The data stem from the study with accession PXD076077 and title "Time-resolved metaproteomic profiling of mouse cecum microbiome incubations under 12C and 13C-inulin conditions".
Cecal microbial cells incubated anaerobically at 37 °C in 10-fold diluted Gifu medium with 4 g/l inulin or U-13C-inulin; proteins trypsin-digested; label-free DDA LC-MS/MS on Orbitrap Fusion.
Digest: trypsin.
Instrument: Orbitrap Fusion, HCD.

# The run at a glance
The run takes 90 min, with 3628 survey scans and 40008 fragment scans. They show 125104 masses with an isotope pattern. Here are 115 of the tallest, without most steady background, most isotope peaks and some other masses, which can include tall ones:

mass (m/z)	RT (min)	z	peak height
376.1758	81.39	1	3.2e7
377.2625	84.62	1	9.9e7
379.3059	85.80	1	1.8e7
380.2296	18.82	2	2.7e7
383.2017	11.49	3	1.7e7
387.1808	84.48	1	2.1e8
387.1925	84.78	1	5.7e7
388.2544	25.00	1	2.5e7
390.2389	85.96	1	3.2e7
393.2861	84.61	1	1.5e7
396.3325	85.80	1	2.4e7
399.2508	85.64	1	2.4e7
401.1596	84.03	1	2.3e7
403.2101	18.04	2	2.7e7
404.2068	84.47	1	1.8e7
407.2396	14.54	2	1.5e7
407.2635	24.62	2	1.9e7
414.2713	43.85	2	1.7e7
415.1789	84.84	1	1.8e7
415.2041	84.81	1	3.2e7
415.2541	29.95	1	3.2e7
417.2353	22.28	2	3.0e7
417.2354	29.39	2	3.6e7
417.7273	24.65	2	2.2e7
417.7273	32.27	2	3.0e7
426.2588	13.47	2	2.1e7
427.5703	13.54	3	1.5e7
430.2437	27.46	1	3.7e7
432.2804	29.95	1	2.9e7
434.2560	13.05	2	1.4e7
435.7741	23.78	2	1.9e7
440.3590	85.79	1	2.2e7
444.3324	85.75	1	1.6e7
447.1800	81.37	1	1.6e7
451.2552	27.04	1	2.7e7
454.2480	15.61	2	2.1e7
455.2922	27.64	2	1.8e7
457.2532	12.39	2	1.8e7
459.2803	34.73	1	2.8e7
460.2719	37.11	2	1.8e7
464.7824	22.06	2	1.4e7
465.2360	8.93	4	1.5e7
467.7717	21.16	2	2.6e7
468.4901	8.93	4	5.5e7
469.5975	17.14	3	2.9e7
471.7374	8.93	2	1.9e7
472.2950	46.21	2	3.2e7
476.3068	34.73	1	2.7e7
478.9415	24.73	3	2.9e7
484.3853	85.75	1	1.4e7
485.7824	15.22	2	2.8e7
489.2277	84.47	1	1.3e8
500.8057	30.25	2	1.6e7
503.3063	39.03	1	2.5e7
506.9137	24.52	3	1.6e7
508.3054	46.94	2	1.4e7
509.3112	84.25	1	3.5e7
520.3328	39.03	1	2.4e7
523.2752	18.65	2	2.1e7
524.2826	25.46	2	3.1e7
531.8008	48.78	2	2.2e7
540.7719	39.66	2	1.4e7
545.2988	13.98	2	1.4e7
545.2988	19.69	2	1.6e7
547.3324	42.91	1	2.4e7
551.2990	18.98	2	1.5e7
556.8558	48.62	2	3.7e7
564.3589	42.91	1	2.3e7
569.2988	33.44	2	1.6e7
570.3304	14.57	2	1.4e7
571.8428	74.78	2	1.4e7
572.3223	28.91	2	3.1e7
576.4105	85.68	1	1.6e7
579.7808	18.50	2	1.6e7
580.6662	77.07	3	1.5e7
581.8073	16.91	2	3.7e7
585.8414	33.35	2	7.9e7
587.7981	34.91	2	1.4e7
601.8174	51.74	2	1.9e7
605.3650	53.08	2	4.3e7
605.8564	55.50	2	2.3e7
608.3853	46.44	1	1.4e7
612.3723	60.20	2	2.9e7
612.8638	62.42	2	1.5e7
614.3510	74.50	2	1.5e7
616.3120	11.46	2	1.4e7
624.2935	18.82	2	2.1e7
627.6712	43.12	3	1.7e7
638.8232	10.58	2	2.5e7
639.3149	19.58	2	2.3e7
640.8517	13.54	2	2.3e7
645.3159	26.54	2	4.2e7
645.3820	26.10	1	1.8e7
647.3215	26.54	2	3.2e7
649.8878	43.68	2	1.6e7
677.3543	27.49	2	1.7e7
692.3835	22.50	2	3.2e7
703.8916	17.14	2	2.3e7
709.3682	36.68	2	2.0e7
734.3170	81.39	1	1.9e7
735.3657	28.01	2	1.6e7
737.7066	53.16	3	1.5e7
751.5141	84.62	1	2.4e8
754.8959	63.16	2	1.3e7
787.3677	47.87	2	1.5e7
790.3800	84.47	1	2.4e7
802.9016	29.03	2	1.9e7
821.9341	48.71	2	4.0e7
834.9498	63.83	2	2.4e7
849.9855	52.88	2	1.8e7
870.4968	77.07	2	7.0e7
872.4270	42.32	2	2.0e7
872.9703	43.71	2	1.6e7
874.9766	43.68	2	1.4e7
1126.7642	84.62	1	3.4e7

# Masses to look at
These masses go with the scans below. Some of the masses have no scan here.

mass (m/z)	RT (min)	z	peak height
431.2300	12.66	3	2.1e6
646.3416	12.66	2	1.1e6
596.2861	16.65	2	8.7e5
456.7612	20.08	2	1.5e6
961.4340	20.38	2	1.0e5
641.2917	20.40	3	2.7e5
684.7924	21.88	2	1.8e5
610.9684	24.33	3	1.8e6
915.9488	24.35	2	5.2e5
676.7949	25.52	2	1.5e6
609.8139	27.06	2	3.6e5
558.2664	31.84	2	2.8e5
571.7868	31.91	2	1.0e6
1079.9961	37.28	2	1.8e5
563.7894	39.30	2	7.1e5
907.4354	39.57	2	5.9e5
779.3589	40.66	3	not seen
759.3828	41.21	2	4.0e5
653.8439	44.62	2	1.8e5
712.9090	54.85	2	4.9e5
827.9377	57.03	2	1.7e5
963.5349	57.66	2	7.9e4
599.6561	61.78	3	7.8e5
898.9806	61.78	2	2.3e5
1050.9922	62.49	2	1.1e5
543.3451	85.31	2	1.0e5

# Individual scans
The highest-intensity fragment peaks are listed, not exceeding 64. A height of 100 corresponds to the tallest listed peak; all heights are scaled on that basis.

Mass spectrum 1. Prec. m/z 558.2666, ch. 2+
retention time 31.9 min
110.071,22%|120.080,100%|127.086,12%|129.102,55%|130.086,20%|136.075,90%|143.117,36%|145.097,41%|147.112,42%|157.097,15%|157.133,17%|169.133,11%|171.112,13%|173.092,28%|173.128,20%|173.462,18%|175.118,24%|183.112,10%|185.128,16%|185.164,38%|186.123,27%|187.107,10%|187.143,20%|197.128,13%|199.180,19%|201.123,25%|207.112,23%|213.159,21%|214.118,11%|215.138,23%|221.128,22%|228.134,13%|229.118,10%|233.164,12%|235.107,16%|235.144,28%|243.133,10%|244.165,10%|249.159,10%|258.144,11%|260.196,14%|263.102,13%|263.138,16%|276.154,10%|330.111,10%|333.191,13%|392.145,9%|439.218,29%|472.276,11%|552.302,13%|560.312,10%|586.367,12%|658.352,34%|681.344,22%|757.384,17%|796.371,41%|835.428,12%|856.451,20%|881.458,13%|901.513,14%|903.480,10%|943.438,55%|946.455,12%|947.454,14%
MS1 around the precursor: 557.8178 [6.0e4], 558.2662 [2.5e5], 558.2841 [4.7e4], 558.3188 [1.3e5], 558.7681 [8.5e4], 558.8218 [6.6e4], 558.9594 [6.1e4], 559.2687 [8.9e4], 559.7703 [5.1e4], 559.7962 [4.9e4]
Peaks accounted for:
m/z 147.112: y1 +K
m/z 276.154: y2 +E
m/z 439.218: y3 +Y
m/z 552.302: y4 +I
m/z 681.344: y5 +E
m/z 796.371: y6 +D
m/z 943.438: y7 +F
m/z 173.092: b2 +AT
m/z 129.102: y1-H2O
m/z 130.086: y1-NH3
m/z 258.144: y2-H2O
m/z 145.097: a2
m/z 392.145: internal-FDE
m/z 120.080: imm. F
m/z 136.075: imm. Y
Proposed sequence: ATFDEIYEK
Probability correct: 99%
Runners-up: none close

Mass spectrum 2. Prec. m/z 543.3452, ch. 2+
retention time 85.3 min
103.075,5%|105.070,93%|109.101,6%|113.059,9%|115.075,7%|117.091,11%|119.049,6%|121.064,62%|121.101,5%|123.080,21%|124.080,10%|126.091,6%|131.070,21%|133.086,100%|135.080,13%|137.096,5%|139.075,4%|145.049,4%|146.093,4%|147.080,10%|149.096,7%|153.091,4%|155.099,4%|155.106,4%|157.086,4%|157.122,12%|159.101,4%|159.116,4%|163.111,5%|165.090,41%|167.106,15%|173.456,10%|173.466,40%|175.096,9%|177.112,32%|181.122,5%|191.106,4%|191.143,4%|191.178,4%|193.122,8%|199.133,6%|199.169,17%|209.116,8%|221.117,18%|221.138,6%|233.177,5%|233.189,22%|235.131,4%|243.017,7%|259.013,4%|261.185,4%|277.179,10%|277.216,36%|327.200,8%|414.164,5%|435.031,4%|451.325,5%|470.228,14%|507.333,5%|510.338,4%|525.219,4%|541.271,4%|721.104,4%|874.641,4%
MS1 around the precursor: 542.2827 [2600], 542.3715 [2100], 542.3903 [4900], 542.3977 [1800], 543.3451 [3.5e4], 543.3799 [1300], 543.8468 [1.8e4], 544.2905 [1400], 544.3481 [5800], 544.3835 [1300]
Peaks accounted for: no assignments
Proposed sequence: not identified

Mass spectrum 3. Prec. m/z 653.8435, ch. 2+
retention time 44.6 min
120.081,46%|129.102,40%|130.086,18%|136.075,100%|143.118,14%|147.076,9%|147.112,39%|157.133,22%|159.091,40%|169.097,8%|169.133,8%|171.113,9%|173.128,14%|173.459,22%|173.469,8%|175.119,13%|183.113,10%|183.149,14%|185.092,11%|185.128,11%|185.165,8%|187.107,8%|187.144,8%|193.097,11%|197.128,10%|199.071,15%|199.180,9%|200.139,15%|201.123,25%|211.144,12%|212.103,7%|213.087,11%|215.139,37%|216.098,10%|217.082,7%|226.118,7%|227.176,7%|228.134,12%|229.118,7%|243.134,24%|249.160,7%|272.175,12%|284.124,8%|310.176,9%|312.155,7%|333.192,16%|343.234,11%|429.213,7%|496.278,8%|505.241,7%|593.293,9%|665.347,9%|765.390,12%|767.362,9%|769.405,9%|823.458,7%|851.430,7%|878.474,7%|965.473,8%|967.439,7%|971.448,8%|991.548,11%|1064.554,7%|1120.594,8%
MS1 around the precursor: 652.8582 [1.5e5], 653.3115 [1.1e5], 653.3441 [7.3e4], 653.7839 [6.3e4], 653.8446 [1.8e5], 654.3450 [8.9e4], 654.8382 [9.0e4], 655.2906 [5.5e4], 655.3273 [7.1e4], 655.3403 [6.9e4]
Peaks accounted for:
m/z 147.112: y1 +K
m/z 765.390: y6
m/z 878.474: y7 +I
m/z 1064.554: y8 +W
m/z 243.134: b2 +LE
m/z 429.213: b3 +W
m/z 129.102: y1-H2O
m/z 130.086: y1-NH3
m/z 215.139: a2
m/z 505.241: internal-NQYV
m/z 136.075: imm. Y
m/z 159.091: imm. W
Proposed sequence: LEWINNQYVK
Probability correct: 90%
Runners-up: none close

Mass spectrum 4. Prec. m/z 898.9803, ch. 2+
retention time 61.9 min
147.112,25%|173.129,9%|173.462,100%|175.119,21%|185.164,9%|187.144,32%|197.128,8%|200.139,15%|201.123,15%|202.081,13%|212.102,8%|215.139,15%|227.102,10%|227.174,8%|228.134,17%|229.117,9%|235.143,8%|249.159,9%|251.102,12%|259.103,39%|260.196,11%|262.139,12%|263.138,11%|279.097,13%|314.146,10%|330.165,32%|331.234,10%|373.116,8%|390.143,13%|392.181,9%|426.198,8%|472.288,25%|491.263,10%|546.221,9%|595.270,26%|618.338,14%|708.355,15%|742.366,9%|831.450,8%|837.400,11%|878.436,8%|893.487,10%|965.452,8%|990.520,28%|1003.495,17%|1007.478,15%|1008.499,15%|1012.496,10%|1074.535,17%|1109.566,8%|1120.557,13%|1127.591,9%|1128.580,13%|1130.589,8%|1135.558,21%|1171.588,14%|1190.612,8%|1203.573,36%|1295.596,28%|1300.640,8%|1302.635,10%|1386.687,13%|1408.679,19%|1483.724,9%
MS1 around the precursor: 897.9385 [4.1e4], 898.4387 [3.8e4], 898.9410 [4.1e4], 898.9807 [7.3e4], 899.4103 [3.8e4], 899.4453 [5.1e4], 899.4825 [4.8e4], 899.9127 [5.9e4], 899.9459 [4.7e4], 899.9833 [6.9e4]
Peaks accounted for:
m/z 147.112: y1 +K
m/z 260.196: y2 +L
m/z 331.234: y3 +A
m/z 618.338: y6 +DAT
m/z 990.520: y9 +PQF
m/z 1127.591: y10 +H
m/z 228.134: b2 +NL
m/z 1109.566: y10-H2O
m/z 426.198: b4-H2O
m/z 200.139: a2
Proposed sequence: NLDTLLHPQFDATALK
Probability correct: 99%
Runners-up: none close

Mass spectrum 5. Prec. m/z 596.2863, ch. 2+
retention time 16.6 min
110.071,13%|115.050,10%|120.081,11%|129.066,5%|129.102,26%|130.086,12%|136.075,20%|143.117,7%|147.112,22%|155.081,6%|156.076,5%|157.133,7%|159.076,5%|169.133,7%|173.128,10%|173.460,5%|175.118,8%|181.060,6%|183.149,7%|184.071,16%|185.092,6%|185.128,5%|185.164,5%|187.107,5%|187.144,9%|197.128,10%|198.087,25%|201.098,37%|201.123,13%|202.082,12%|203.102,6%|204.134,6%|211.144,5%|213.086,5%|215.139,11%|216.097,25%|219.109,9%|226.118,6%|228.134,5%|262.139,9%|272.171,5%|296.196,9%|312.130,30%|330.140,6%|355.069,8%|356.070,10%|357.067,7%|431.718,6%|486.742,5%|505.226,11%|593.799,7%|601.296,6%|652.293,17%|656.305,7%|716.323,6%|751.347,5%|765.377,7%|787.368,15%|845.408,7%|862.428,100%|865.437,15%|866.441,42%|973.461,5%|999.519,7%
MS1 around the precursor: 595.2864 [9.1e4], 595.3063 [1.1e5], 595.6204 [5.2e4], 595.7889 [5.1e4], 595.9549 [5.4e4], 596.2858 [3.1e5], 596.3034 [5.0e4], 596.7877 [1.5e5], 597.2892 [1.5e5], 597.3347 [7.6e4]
Peaks accounted for:
m/z 147.112: y1 +K
m/z 262.139: y2 +D
m/z 505.226: y4 +NE
m/z 652.293: y5 +F
m/z 765.377: y6 +I
m/z 862.428: y7 +P
m/z 431.718: y7^2
m/z 115.050: b2 +GG
m/z 202.082: b3 +S
m/z 330.140: b4 +Q
m/z 129.102: y1-H2O
m/z 130.086: y1-NH3
m/z 845.408: y7-NH3
m/z 973.461: y8-NH3
m/z 486.742: y8-H2O^2
m/z 184.071: b3-H2O
m/z 312.130: b4-H2O
m/z 601.296: internal-PIFNE
m/z 716.323: internal-PIFNED
m/z 120.081: imm. F
Proposed sequence: GGSQPIFNEDK
Probability correct: 99%
Runners-up: none close

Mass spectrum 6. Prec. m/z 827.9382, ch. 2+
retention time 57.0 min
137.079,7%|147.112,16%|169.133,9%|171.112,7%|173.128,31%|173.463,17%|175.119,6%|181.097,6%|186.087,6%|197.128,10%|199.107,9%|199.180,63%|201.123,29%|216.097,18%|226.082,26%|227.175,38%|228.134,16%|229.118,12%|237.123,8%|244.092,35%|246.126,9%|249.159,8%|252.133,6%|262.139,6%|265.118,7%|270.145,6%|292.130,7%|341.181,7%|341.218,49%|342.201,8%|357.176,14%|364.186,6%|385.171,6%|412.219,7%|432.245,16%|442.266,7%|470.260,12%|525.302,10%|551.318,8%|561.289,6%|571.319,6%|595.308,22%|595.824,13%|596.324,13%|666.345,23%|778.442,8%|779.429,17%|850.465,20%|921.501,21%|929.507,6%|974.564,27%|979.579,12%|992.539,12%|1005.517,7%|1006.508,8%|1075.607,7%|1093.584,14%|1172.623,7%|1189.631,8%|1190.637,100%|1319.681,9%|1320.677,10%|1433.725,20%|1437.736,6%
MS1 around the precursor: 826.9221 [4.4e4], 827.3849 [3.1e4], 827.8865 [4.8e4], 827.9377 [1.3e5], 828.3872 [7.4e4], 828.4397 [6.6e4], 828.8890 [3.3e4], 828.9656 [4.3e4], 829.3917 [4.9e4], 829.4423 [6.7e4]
Peaks accounted for:
m/z 147.112: y1 +K
m/z 551.318: y4 +QYL
m/z 778.442: y6 +VQ
m/z 974.564: y8 +PV
m/z 1075.607: y9 +T
m/z 1190.637: y10 +D
m/z 595.824: y10^2
m/z 201.123: b2 +SL
m/z 364.186: b3 +Y
m/z 1172.623: y10-H2O
m/z 1437.736: y12-NH3
m/z 173.128: a2
m/z 596.324: y10^2+i
Proposed sequence: SLYTDTPVVQQYLK
Probability correct: 99%
Runners-up: none close

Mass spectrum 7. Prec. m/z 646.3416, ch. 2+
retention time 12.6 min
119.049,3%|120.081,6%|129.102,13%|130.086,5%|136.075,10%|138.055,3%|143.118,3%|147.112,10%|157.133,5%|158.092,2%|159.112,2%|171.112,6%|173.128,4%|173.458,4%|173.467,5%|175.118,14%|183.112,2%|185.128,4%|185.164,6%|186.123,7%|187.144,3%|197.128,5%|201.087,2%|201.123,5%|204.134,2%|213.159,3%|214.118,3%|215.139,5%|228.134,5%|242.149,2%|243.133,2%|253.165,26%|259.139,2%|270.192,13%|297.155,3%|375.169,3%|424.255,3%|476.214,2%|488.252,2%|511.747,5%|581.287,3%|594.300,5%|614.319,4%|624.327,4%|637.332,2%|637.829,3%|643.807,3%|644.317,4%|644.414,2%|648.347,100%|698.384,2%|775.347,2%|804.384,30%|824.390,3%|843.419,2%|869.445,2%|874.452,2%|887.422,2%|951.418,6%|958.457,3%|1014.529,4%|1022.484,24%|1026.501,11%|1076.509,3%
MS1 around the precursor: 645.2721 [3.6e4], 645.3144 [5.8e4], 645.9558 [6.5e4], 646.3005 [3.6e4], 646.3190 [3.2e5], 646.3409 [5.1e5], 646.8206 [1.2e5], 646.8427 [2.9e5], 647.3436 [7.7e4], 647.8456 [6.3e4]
Peaks accounted for:
m/z 175.118: y1 +R
m/z 594.300: y5
m/z 824.390: y7 +TE
m/z 1022.484: y9 +PT
m/z 511.747: y9^2
m/z 270.192: b2 +LR
m/z 698.384: b6
m/z 869.445: b8 +GN
m/z 158.092: y1-NH3
m/z 259.139: y2-NH3
m/z 581.287: y10-NH3^2
m/z 253.165: b2-NH3
m/z 637.332: precursor-H2O^2
m/z 637.829: precursor-NH3^2
m/z 120.081: imm. F
Proposed sequence: LRPTTEGNFTR
Probability correct: 99%
Runners-up: none close

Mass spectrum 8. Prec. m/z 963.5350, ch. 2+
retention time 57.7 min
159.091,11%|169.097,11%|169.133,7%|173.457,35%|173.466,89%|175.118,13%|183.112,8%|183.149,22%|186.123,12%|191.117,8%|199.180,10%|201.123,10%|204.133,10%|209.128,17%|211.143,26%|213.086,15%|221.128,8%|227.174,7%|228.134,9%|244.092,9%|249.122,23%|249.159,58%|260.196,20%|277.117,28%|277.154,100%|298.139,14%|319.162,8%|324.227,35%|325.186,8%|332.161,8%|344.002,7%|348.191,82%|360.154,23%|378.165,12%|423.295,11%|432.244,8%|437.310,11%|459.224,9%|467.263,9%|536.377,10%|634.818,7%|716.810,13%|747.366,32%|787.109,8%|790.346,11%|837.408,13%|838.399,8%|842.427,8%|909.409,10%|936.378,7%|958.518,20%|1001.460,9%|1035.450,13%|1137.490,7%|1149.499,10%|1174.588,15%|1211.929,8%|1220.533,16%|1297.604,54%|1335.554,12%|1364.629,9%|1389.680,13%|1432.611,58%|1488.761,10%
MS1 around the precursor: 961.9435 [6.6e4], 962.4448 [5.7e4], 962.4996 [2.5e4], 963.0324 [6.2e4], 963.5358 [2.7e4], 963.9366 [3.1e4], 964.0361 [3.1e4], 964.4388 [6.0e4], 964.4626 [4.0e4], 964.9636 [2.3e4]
Peaks accounted for:
m/z 204.133: y2 +GK
m/z 319.162: y3 +D
m/z 958.518: y10
m/z 1174.588: y12 +TD
m/z 1389.680: y14 +NT
m/z 1488.761: y15 +V
m/z 211.143: b2 +LP
m/z 324.227: b3 +I
m/z 437.310: b4 +I
m/z 536.377: b5 +V
m/z 186.123: y2-H2O
m/z 183.149: a2
Proposed sequence: LPIIVNTTDPAATVTVDGK as its M+1 isotope
Probability correct: 90%
Runners-up: none close

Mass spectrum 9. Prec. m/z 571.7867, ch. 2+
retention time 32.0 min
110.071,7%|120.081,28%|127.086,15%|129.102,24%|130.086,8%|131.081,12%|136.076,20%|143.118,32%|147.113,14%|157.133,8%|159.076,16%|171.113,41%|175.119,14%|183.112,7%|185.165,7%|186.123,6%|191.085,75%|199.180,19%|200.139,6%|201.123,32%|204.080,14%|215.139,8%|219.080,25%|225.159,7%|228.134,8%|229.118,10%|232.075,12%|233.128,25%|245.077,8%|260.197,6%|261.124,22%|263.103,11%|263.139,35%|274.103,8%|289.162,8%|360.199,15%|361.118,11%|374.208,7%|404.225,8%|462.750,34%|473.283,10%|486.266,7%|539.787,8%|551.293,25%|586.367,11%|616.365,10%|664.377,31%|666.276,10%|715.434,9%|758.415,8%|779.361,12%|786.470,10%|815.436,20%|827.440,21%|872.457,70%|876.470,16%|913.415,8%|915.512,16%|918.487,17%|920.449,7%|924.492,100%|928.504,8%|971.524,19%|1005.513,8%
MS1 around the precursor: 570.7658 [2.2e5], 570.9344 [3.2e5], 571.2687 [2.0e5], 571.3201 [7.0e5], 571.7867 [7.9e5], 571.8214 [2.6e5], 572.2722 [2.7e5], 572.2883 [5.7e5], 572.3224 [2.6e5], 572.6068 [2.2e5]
Peaks accounted for:
m/z 175.119: y1 +R
m/z 404.225: y3 +TQ
m/z 551.293: y4 +F
m/z 664.377: y5 +I
m/z 827.440: y6 +Y
m/z 924.492: y7 +P
m/z 462.750: y7^2
m/z 219.080: b2 +M(ox)A
m/z 191.085: a2
m/z 539.787: precursor-CH4SO^2
m/z 374.208: internal-PYI
m/z 120.081: imm. F
m/z 136.076: imm. Y
Proposed sequence: M(ox)APYIFTQR
Probability correct: 99%
Runners-up: none close

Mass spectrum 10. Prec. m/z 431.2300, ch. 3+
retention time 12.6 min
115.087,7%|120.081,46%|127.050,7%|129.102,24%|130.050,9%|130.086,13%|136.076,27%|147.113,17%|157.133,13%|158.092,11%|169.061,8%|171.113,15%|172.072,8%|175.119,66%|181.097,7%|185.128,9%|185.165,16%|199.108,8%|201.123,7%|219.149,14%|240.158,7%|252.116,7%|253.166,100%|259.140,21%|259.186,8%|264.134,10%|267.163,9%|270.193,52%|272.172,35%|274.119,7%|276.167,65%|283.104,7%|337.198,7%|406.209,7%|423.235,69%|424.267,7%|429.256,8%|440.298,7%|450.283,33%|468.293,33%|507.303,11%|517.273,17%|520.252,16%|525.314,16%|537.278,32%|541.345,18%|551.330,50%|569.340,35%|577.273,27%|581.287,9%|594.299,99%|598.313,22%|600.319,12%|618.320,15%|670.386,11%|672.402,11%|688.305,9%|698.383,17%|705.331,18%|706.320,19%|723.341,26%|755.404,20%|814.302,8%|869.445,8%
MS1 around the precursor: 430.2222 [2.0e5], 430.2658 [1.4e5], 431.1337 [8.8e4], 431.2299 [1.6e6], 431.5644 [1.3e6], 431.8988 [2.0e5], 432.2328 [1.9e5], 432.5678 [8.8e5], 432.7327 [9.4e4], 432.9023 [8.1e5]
Same neutral mass as scan 7, in a different charge state and at about the same time. Recurring here: scan 7's b2, b6, b8, y1 and y5.
Peaks accounted for:
m/z 175.119: y1 +R
m/z 276.167: y2 +T
m/z 423.235: y3 +F
m/z 537.278: y4 +N
m/z 594.299: y5 +G
m/z 723.341: y6 +E
m/z 270.193: b2 +LR
m/z 468.293: b4 +PT
m/z 569.340: b5 +T
m/z 698.383: b6 +E
m/z 755.404: b7 +G
m/z 869.445: b8 +N
m/z 158.092: y1-NH3
m/z 259.140: y2-NH3
m/z 406.209: y3-NH3
m/z 520.252: y4-NH3
m/z 577.273: y5-NH3
m/z 705.331: y6-H2O
m/z 706.320: y6-NH3
m/z 581.287: y10-NH3^2
m/z 253.166: b2-NH3
m/z 450.283: b4-H2O
m/z 551.330: b5-H2O
m/z 440.298: a4
m/z 541.345: a5
m/z 670.386: a6
m/z 171.113: internal-PT-CO
m/z 172.072: internal-GN
m/z 181.097: internal-PT-H2O
m/z 199.108: internal-PT
m/z 120.081: imm. F
Proposed sequence: LRPTTEGNFTR
Probability correct: 99%
Runners-up: none close

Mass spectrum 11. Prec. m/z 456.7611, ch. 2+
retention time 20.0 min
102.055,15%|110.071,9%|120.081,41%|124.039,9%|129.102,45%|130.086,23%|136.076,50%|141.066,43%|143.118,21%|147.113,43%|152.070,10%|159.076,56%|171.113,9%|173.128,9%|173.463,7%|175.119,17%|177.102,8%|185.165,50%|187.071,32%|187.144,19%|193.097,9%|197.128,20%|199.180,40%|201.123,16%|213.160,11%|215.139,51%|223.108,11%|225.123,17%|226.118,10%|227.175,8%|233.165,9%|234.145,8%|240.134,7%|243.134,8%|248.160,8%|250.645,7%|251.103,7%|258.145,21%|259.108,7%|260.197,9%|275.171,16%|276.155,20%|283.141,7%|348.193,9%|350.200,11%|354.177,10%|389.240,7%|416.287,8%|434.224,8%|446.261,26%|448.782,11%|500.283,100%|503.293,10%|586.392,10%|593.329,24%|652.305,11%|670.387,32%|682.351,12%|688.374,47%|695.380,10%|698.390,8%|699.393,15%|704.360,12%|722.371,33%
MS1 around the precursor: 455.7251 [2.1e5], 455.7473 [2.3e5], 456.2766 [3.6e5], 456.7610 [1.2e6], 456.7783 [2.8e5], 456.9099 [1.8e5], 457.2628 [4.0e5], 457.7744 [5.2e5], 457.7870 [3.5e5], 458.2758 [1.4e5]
Peaks accounted for:
m/z 147.113: y1 +K
m/z 275.171: y3 +GA
m/z 500.283: y5 +PQ
m/z 250.645: y5^2
m/z 670.387: y7 +GL
m/z 243.134: b2 +EL
m/z 129.102: y1-H2O
m/z 130.086: y1-NH3
m/z 201.123: y2-NH3
m/z 258.145: y3-NH3
m/z 225.123: b2-H2O
m/z 102.055: a1
m/z 215.139: a2
m/z 283.141: internal-PQG
m/z 354.177: internal-PQGA
Proposed sequence: ELGLPQGAK
Probability correct: 99%
Runners-up: none close

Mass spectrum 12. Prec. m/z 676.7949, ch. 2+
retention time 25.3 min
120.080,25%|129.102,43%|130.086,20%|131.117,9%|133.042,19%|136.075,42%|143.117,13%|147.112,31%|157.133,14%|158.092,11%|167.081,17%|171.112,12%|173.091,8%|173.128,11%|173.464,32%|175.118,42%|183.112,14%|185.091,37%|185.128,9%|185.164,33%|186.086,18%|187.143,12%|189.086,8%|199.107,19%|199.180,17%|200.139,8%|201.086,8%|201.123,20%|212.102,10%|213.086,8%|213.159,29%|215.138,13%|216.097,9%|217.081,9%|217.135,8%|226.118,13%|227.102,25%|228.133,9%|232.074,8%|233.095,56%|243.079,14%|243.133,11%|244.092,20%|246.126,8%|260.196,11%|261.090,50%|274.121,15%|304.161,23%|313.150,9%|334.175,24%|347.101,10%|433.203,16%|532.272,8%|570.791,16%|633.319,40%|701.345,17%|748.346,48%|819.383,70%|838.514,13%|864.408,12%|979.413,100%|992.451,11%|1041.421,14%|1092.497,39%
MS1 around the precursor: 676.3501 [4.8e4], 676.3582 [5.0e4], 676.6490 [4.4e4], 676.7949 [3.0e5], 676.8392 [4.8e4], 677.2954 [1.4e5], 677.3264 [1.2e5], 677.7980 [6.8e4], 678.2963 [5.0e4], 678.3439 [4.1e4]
Peaks accounted for:
m/z 175.118: y1 +R
m/z 304.161: y2 +E
m/z 433.203: y3 +E
m/z 532.272: y4 +V
m/z 633.319: y5 +T
m/z 748.346: y6 +D
m/z 819.383: y7 +A
m/z 979.413: y8 +C(cam)
m/z 1092.497: y9 +I
m/z 261.090: b2 +EM
m/z 158.092: y1-NH3
m/z 243.079: b2-H2O
m/z 233.095: a2
m/z 347.101: internal-C(cam)AD
m/z 133.042: imm. C(cam)
Proposed sequence: EMIC(cam)ADTVEER
Probability correct: 99%
Runners-up: none close

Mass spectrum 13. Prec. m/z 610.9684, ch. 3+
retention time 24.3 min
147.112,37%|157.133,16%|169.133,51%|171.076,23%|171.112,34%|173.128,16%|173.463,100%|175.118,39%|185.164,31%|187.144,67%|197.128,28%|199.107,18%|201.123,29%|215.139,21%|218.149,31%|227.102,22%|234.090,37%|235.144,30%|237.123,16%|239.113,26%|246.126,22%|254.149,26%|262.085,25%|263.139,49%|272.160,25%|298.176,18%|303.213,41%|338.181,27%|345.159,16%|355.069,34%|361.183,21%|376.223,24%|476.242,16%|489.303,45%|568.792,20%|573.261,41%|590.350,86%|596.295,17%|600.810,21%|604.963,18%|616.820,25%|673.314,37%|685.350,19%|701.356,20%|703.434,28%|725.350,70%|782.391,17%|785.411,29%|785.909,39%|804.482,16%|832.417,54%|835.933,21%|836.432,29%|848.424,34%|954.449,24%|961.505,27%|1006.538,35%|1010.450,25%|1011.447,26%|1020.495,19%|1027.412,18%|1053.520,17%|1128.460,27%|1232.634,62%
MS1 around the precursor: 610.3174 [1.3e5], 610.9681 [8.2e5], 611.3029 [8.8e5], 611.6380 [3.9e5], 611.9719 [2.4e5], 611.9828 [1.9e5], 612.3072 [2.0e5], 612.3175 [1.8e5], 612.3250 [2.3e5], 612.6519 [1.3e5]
Peaks accounted for:
m/z 147.112: y1 +K
m/z 218.149: y2 +A
m/z 489.303: y5 +GTI
m/z 590.350: y6 +T
m/z 703.434: y7 +L
m/z 804.482: y8 +T
m/z 1006.538: y10 +SD
m/z 1232.634: y12 +PE
m/z 616.820: y12^2
m/z 685.350: y13^2 +H
m/z 785.411: y15^2 +VT
m/z 835.933: y16^2 +T
m/z 262.085: b2 +C(cam)T
m/z 1027.412: b9
m/z 1128.460: b10 +T
m/z 201.123: y2-NH3
m/z 234.090: a2
m/z 604.963: precursor-H2O^3
m/z 254.149: internal-LTG-H2O
m/z 272.160: internal-LTG
m/z 338.181: internal-VTH
m/z 785.909: y15^2+i
m/z 836.432: y16^2+i
Proposed sequence: C(cam)TVTHPESDTLTGTIAK
Probability correct: 99%
Runners-up: none close

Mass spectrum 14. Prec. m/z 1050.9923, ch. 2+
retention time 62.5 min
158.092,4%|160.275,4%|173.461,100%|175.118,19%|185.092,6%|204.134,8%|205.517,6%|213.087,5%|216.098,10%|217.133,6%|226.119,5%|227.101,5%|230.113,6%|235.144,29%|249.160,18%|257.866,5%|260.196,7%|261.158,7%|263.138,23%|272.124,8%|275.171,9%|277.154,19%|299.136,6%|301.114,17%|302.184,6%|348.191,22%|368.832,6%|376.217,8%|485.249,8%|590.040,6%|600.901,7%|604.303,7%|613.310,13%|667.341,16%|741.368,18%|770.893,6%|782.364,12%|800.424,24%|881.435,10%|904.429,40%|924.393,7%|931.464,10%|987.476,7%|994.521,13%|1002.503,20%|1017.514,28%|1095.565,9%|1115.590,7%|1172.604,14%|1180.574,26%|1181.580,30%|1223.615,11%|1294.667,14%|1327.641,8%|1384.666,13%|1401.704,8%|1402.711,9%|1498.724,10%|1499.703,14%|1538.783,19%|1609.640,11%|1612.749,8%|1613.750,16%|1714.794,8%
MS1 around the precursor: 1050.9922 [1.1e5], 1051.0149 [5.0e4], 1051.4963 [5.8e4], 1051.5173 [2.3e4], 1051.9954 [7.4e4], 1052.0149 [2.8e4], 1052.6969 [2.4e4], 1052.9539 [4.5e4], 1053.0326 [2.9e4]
Peaks accounted for:
m/z 175.118: y1 +R
m/z 485.249: y3 +FY
m/z 613.310: y4 +Q
m/z 741.368: y5 +Q
m/z 904.429: y6 +Y
m/z 1017.514: y7 +I
m/z 1180.574: y8 +Y
m/z 1327.641: y9 +F
m/z 1384.666: y10 +G
m/z 1612.749: y12 +NN
m/z 158.092: y1-NH3
m/z 1181.580: y8+i
m/z 1613.750: y12+i
Proposed sequence: ATTNTNNGFYIYQQFYR
Probability correct: 99%
Runners-up: none close

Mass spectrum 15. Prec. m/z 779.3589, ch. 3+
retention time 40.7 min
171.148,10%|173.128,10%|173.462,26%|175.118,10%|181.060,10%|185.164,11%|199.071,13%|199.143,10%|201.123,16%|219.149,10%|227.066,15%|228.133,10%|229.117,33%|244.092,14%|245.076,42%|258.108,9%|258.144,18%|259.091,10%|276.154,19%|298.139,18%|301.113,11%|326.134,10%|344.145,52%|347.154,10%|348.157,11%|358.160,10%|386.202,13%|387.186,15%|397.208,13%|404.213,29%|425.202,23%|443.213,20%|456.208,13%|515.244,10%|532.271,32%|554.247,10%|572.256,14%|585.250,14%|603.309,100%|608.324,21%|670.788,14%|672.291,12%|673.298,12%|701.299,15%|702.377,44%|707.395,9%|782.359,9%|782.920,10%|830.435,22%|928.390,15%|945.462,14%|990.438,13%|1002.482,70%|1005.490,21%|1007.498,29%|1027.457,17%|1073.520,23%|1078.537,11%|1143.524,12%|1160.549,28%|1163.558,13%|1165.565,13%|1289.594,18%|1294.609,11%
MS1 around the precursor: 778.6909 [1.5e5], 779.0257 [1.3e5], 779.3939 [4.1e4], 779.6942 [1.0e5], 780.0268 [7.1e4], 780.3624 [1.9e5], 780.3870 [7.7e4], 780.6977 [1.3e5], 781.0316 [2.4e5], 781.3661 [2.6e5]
Peaks accounted for:
m/z 276.154: y2 +EK
m/z 404.213: y3 +Q
m/z 532.271: y4 +Q
m/z 603.309: y5 +A
m/z 702.377: y6 +V
m/z 830.435: y7 +Q
m/z 945.462: y8 +D
m/z 1002.482: y9 +G
m/z 1073.520: y10 +A
m/z 1160.549: y11 +S
m/z 1289.594: y12 +E
m/z 245.076: b2 +ED
m/z 344.145: b3 +V
m/z 443.213: b4 +V
m/z 572.256: b5 +E
m/z 701.299: b6 +E
m/z 258.144: y2-H2O
m/z 386.202: y3-H2O
m/z 387.186: y3-NH3
m/z 515.244: y4-NH3
m/z 1143.524: y11-NH3
m/z 227.066: b2-H2O
m/z 326.134: b3-H2O
m/z 425.202: b4-H2O
m/z 554.247: b5-H2O
m/z 928.390: b9-H2O
m/z 1027.457: b10-H2O
m/z 673.298: a6
m/z 171.148: internal-VV-CO
m/z 173.128: internal-TV-CO
m/z 199.143: internal-VV
m/z 201.123: internal-TV
m/z 228.133: internal-QV
m/z 229.117: internal-VE
m/z 244.092: internal-DQ
m/z 258.108: internal-QE
m/z 259.091: internal-EE
m/z 301.113: internal-GDQ
m/z 358.160: internal-VEE
Proposed sequence: EDVVEESGTVESAGDQVAQQEK as its M+2 isotope
Probability correct: 99%
Runners-up: none close

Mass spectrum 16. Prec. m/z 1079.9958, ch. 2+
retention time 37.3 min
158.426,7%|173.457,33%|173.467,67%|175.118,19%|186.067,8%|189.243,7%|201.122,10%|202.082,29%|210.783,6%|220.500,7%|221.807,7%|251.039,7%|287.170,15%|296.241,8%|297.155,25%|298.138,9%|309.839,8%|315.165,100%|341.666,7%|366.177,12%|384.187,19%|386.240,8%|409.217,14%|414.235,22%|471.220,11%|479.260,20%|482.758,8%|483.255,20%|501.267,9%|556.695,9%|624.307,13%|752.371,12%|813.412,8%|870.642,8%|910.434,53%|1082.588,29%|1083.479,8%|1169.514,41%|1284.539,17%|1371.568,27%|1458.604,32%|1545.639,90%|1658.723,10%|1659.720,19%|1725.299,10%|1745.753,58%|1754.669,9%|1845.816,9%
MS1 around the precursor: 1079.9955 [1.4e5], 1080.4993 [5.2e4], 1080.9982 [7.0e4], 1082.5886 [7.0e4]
Peaks accounted for:
m/z 175.118: y1 +R
m/z 409.217: y3 +SF
m/z 624.307: y5 +SQ
m/z 752.371: y6 +Q
m/z 910.434: y8 +GT
m/z 1169.514: y11 +SGD
m/z 1284.539: y12 +D
m/z 1371.568: y13 +S
m/z 1458.604: y14 +S
m/z 1545.639: y15 +S
m/z 1658.723: y16 +I
m/z 1745.753: y17 +S
m/z 202.082: b2 +NS
m/z 315.165: b3 +L
m/z 414.235: b4 +V
m/z 501.267: b5 +S
m/z 297.155: b3-H2O
m/z 298.138: b3-NH3
m/z 483.255: b5-H2O
m/z 287.170: a3
m/z 386.240: a4
m/z 201.122: internal-SL
m/z 1659.720: y16+i
Proposed sequence: NSLVSISSSDSGDGTQSQSFR
Probability correct: 99%
Runners-up: none close

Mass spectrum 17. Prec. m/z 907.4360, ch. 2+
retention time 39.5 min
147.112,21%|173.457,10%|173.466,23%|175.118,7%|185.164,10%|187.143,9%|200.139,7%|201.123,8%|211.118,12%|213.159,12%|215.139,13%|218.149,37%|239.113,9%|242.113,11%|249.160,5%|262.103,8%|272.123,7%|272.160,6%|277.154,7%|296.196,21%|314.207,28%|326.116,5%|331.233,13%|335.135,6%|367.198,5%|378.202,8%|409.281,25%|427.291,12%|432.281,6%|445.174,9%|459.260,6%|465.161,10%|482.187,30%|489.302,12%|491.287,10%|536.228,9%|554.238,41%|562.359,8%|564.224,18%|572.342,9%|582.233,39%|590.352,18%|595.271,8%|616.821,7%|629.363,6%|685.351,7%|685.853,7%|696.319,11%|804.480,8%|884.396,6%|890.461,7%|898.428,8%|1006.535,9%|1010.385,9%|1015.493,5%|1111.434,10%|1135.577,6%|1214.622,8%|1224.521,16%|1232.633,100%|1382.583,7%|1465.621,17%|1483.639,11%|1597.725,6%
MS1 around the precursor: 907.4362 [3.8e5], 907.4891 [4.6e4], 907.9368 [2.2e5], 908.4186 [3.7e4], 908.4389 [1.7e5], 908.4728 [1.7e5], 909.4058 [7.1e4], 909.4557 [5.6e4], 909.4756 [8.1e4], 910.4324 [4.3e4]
Against scan 13, this peptide measures about 17.03 Da lighter. The peaks in common include that scan's y2, y5, y6, y8, y10, y12, y12^2 and y13^2. Moved by the same mass: that scan's b9 to 1010.385, b10 to 1111.434.
Peaks accounted for:
m/z 147.112: y1 +K
m/z 218.149: y2 +A
m/z 331.233: y3 +I
m/z 432.281: y4 +T
m/z 489.302: y5 +G
m/z 590.352: y6 +T
m/z 804.480: y8 +TL
m/z 1006.535: y10 +SD
m/z 1135.577: y11 +E
m/z 1232.633: y12 +P
m/z 616.821: y12^2
m/z 685.351: y13^2 +H
m/z 445.174: b4
m/z 582.233: b5 +H
m/z 1010.385: b9
m/z 1111.434: b10 +T
m/z 1224.521: b11 +L
m/z 1382.583: b13 +TG
m/z 1483.639: b14 +T
m/z 200.139: y2-H2O
m/z 201.123: y2-NH3
m/z 314.207: y3-NH3
m/z 572.342: y6-H2O
m/z 1214.622: y12-H2O
m/z 326.116: b3-H2O
m/z 564.224: b5-H2O
m/z 1465.621: b14-H2O
m/z 554.238: a5
m/z 898.428: precursor-H2O^2
m/z 187.143: internal-TL-CO
m/z 211.118: internal-TH-CO
m/z 215.139: internal-TL
m/z 239.113: internal-TH
m/z 272.160: internal-LTG
m/z 685.853: y13^2+i
Proposed sequence: C(pyrocam)TVTHPESDTLTGTIAK
Probability correct: 70%
Runners-up: none close

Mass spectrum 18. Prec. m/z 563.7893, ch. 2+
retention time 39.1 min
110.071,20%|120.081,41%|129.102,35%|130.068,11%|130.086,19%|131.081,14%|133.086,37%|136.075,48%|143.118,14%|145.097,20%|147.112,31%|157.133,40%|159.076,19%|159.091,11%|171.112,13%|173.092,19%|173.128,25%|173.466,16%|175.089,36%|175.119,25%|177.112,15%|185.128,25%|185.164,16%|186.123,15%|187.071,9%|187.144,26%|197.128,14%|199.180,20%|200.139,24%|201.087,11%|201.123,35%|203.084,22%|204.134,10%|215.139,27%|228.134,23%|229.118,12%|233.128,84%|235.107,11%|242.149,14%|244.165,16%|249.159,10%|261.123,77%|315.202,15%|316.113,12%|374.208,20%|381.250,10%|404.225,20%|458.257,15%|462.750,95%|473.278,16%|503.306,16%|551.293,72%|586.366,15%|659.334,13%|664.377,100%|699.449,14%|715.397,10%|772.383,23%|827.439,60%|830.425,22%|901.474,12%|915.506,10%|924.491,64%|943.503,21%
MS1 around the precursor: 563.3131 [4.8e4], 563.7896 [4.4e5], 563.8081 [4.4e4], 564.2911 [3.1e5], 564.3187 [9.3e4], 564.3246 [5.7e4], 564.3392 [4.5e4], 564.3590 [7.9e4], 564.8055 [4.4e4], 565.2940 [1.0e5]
Relative to scan 9, the neutral mass is about 15.99 Da lighter. Recurring here: that scan's y1, y3, y4, y5, y6, y7 and y7^2. Shifted by that mass: scan 9's b2 to 203.084.
Peaks accounted for:
m/z 175.119: y1 +R
m/z 404.225: y3 +TQ
m/z 551.293: y4 +F
m/z 664.377: y5 +I
m/z 827.439: y6 +Y
m/z 924.491: y7 +P
m/z 462.750: y7^2
m/z 203.084: b2 +MA
m/z 175.089: a2
m/z 374.208: internal-PYI
m/z 120.081: imm. F
m/z 136.075: imm. Y
Proposed sequence: MAPYIFTQR
Probability correct: 99%
Runners-up: none close

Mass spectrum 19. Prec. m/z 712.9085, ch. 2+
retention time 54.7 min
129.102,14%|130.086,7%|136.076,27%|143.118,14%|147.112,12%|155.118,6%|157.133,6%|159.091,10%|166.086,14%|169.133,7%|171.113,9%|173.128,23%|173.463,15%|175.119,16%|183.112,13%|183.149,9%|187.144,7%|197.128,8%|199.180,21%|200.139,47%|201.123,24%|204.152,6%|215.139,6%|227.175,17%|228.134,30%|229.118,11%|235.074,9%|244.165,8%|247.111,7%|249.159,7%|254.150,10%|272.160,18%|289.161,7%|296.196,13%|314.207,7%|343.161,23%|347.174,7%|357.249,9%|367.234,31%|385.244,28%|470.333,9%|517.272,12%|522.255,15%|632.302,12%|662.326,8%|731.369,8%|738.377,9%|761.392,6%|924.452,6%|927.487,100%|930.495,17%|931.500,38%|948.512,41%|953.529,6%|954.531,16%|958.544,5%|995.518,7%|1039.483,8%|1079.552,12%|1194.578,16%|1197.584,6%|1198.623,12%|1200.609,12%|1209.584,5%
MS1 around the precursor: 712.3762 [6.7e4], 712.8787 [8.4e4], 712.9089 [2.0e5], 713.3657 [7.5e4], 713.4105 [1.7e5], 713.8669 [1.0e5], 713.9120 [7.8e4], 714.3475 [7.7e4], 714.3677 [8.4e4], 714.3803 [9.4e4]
Peaks accounted for:
m/z 175.119: y1 +R
m/z 289.161: y2 +N
m/z 517.272: y4 +VE
m/z 632.302: y5 +D
m/z 731.369: y6 +V
m/z 927.487: y8 +PV
m/z 227.175: b2 +LL
m/z 314.207: b3 +S
m/z 385.244: b4 +A
m/z 296.196: b3-H2O
m/z 367.234: b4-H2O
m/z 199.180: a2
m/z 357.249: a4
m/z 254.150: internal-LSA-H2O
m/z 272.160: internal-LSA
m/z 343.161: internal-VEN
Proposed sequence: LLSAIPVVDVENR
Probability correct: 99%
Runners-up: none close

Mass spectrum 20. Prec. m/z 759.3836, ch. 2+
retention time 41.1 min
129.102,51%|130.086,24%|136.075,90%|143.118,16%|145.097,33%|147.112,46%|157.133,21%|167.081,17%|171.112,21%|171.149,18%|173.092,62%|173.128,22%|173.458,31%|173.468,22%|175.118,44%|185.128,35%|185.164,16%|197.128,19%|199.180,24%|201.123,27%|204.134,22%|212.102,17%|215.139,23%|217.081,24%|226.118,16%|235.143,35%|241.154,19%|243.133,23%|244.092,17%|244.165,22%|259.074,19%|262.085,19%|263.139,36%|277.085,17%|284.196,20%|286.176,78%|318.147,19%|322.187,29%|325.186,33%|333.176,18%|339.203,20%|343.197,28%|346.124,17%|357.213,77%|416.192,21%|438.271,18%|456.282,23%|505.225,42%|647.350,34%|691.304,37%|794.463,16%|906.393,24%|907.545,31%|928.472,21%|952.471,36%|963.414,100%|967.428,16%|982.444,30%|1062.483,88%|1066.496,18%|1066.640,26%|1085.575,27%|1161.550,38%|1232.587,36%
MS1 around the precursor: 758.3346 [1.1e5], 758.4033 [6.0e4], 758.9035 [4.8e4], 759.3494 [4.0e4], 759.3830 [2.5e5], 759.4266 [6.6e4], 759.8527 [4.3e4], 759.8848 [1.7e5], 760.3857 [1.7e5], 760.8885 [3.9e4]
Peaks accounted for:
m/z 147.112: y1 +K
m/z 204.134: y2 +G
m/z 333.176: y3 +E
m/z 505.225: y5 +GD
m/z 691.304: y6 +W
m/z 906.393: y8 +SQ
m/z 963.414: y9 +G
m/z 1062.483: y10 +V
m/z 1161.550: y11 +V
m/z 1232.587: y12 +A
m/z 173.092: b2 +TA
m/z 286.176: b3 +I
m/z 357.213: b4 +A
m/z 456.282: b5 +V
m/z 129.102: y1-H2O
m/z 130.086: y1-NH3
m/z 339.203: b4-H2O
m/z 438.271: b5-H2O
m/z 145.097: a2
m/z 284.196: internal-IAV
m/z 343.197: internal-VVGS
Proposed sequence: TAIAVVGSQWGDEGK
Probability correct: 99%
Runners-up: none close

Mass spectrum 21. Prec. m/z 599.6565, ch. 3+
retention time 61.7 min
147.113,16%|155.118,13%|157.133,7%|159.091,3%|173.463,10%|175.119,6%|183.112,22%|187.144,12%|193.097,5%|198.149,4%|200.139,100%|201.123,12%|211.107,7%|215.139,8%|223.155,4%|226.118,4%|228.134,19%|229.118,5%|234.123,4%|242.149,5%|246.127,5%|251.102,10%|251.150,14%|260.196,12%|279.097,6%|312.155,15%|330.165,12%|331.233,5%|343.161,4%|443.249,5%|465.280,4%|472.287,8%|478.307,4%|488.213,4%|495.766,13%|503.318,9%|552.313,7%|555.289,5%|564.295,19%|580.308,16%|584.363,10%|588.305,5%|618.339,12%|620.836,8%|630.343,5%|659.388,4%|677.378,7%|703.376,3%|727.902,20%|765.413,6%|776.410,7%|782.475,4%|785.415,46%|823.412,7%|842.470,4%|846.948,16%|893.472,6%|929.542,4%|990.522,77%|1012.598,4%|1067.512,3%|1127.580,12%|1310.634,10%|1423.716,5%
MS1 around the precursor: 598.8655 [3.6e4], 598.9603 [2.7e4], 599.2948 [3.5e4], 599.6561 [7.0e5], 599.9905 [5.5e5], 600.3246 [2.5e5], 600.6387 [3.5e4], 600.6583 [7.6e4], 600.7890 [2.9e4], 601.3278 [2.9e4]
Same neutral mass as scan 4, in a different charge state and at about the same time. Shared peaks include that scan's b2, y1, y2, y3, y6, y9 and y10.
Peaks accounted for:
m/z 147.113: y1 +K
m/z 260.196: y2 +L
m/z 331.233: y3 +A
m/z 503.318: y5 +AT
m/z 618.339: y6 +D
m/z 765.413: y7 +F
m/z 893.472: y8 +Q
m/z 990.522: y9 +P
m/z 495.766: y9^2
m/z 1127.580: y10 +H
m/z 564.295: y10^2
m/z 620.836: y11^2 +L
m/z 677.378: y12^2 +L
m/z 727.902: y13^2 +T
m/z 785.415: y14^2 +D
m/z 228.134: b2 +NL
m/z 343.161: b3 +D
m/z 555.289: y10-H2O^2
m/z 776.410: y14-H2O^2
m/z 211.107: b2-NH3
m/z 200.139: a2
m/z 187.144: internal-TL-CO
m/z 201.123: internal-LD-CO
m/z 215.139: internal-TL
m/z 223.155: internal-LH-CO
m/z 226.118: internal-PQ
m/z 229.118: internal-LD
m/z 251.150: internal-LH
m/z 312.155: internal-LDT-H2O
m/z 330.165: internal-LDT
m/z 443.249: internal-LDTL
m/z 465.280: internal-TLLH
m/z 488.213: internal-PQFD
Proposed sequence: NLDTLLHPQFDATALK
Probability correct: 99%
Runners-up: none close

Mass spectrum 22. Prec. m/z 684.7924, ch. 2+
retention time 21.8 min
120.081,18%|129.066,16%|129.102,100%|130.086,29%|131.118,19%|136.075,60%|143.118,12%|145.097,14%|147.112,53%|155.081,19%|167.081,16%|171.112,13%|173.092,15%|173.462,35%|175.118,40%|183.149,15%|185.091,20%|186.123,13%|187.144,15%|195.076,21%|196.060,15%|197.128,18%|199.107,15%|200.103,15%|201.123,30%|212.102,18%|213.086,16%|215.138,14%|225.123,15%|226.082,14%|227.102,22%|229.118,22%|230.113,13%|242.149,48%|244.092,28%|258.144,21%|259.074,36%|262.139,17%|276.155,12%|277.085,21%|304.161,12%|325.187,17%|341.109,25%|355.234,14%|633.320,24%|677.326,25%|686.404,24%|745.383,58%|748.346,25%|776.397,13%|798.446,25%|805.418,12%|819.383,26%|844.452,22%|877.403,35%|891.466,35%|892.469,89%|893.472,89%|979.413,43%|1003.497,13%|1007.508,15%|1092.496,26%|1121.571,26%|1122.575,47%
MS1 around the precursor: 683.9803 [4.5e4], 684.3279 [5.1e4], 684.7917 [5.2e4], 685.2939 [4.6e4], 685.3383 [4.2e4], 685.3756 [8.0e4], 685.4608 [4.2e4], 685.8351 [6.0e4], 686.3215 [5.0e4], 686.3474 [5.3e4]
Compared with scan 12, the neutral mass is about 16.00 Da heavier. The peaks in common include scan 12's y1, y2, y5, y6, y7, y8 and y9. Moved by the same mass: that scan's b2 to 277.085.
Peaks accounted for:
m/z 175.118: y1 +R
m/z 304.161: y2 +E
m/z 633.320: y5 +TVE
m/z 748.346: y6 +D
m/z 819.383: y7 +A
m/z 979.413: y8 +C(cam)
m/z 1092.496: y9 +I
m/z 277.085: b2 +EM(ox)
m/z 213.086: b2-CH4SO
m/z 259.074: b2-H2O
Proposed sequence: EM(ox)IC(cam)ADTVEER
Probability correct: 90%
Runners-up: none close

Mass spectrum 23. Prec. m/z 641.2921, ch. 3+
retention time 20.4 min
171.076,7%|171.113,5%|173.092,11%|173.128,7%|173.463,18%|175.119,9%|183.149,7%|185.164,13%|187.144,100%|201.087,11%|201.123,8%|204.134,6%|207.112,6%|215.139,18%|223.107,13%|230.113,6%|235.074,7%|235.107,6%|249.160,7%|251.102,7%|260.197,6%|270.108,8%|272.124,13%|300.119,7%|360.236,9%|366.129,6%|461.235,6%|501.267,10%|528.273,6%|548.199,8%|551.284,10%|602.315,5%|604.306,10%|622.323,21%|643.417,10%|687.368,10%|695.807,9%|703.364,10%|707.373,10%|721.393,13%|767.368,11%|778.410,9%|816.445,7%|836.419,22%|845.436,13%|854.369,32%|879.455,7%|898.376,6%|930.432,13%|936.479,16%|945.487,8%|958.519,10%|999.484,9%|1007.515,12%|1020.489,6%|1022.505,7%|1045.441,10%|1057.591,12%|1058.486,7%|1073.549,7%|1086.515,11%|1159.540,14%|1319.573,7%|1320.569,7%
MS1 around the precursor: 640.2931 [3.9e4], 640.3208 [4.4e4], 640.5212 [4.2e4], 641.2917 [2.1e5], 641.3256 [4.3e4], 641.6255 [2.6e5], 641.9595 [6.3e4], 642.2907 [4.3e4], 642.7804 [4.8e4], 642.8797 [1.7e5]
Peaks accounted for:
m/z 360.236: y3 +GRK
m/z 604.306: y5 +ED
m/z 767.368: y6 +Y
m/z 930.432: y7 +Y
m/z 1058.486: y8 +Q
m/z 1159.540: y9 +T
m/z 1319.573: y10 +C(cam)
m/z 695.807: y11^2 +A
m/z 854.369: y14^2 +STE
m/z 215.139: b2 +TI
m/z 187.144: a2
m/z 1320.569: y10+i
Proposed sequence: TISTEAC(cam)TQYYEDGRK
Probability correct: 99%
Runners-up: none close

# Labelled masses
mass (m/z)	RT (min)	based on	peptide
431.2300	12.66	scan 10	LRPTTEGNFTR
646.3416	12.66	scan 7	LRPTTEGNFTR
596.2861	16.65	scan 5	GGSQPIFNEDK
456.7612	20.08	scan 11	ELGLPQGAK
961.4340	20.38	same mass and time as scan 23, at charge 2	TISTEAC(cam)TQYYEDGRK
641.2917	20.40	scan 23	TISTEAC(cam)TQYYEDGRK
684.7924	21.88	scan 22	EM(ox)IC(cam)ADTVEER
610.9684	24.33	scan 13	C(cam)TVTHPESDTLTGTIAK
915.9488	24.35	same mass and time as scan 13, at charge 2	C(cam)TVTHPESDTLTGTIAK
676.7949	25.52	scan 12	EMIC(cam)ADTVEER
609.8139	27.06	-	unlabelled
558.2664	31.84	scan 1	ATFDEIYEK
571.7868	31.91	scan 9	M(ox)APYIFTQR
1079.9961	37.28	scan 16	NSLVSISSSDSGDGTQSQSFR
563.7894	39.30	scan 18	MAPYIFTQR
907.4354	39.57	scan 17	C(pyrocam)TVTHPESDTLTGTIAK (uncertain)
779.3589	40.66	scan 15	EDVVEESGTVESAGDQVAQQEK as its M+2 isotope
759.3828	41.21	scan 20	TAIAVVGSQWGDEGK
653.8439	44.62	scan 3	LEWINNQYVK
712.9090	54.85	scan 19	LLSAIPVVDVENR
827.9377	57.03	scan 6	SLYTDTPVVQQYLK
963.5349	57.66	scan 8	LPIIVNTTDPAATVTVDGK as its M+1 isotope
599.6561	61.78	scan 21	NLDTLLHPQFDATALK
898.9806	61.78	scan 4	NLDTLLHPQFDATALK
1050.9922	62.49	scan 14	ATTNTNNGFYIYQQFYR
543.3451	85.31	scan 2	unlabelled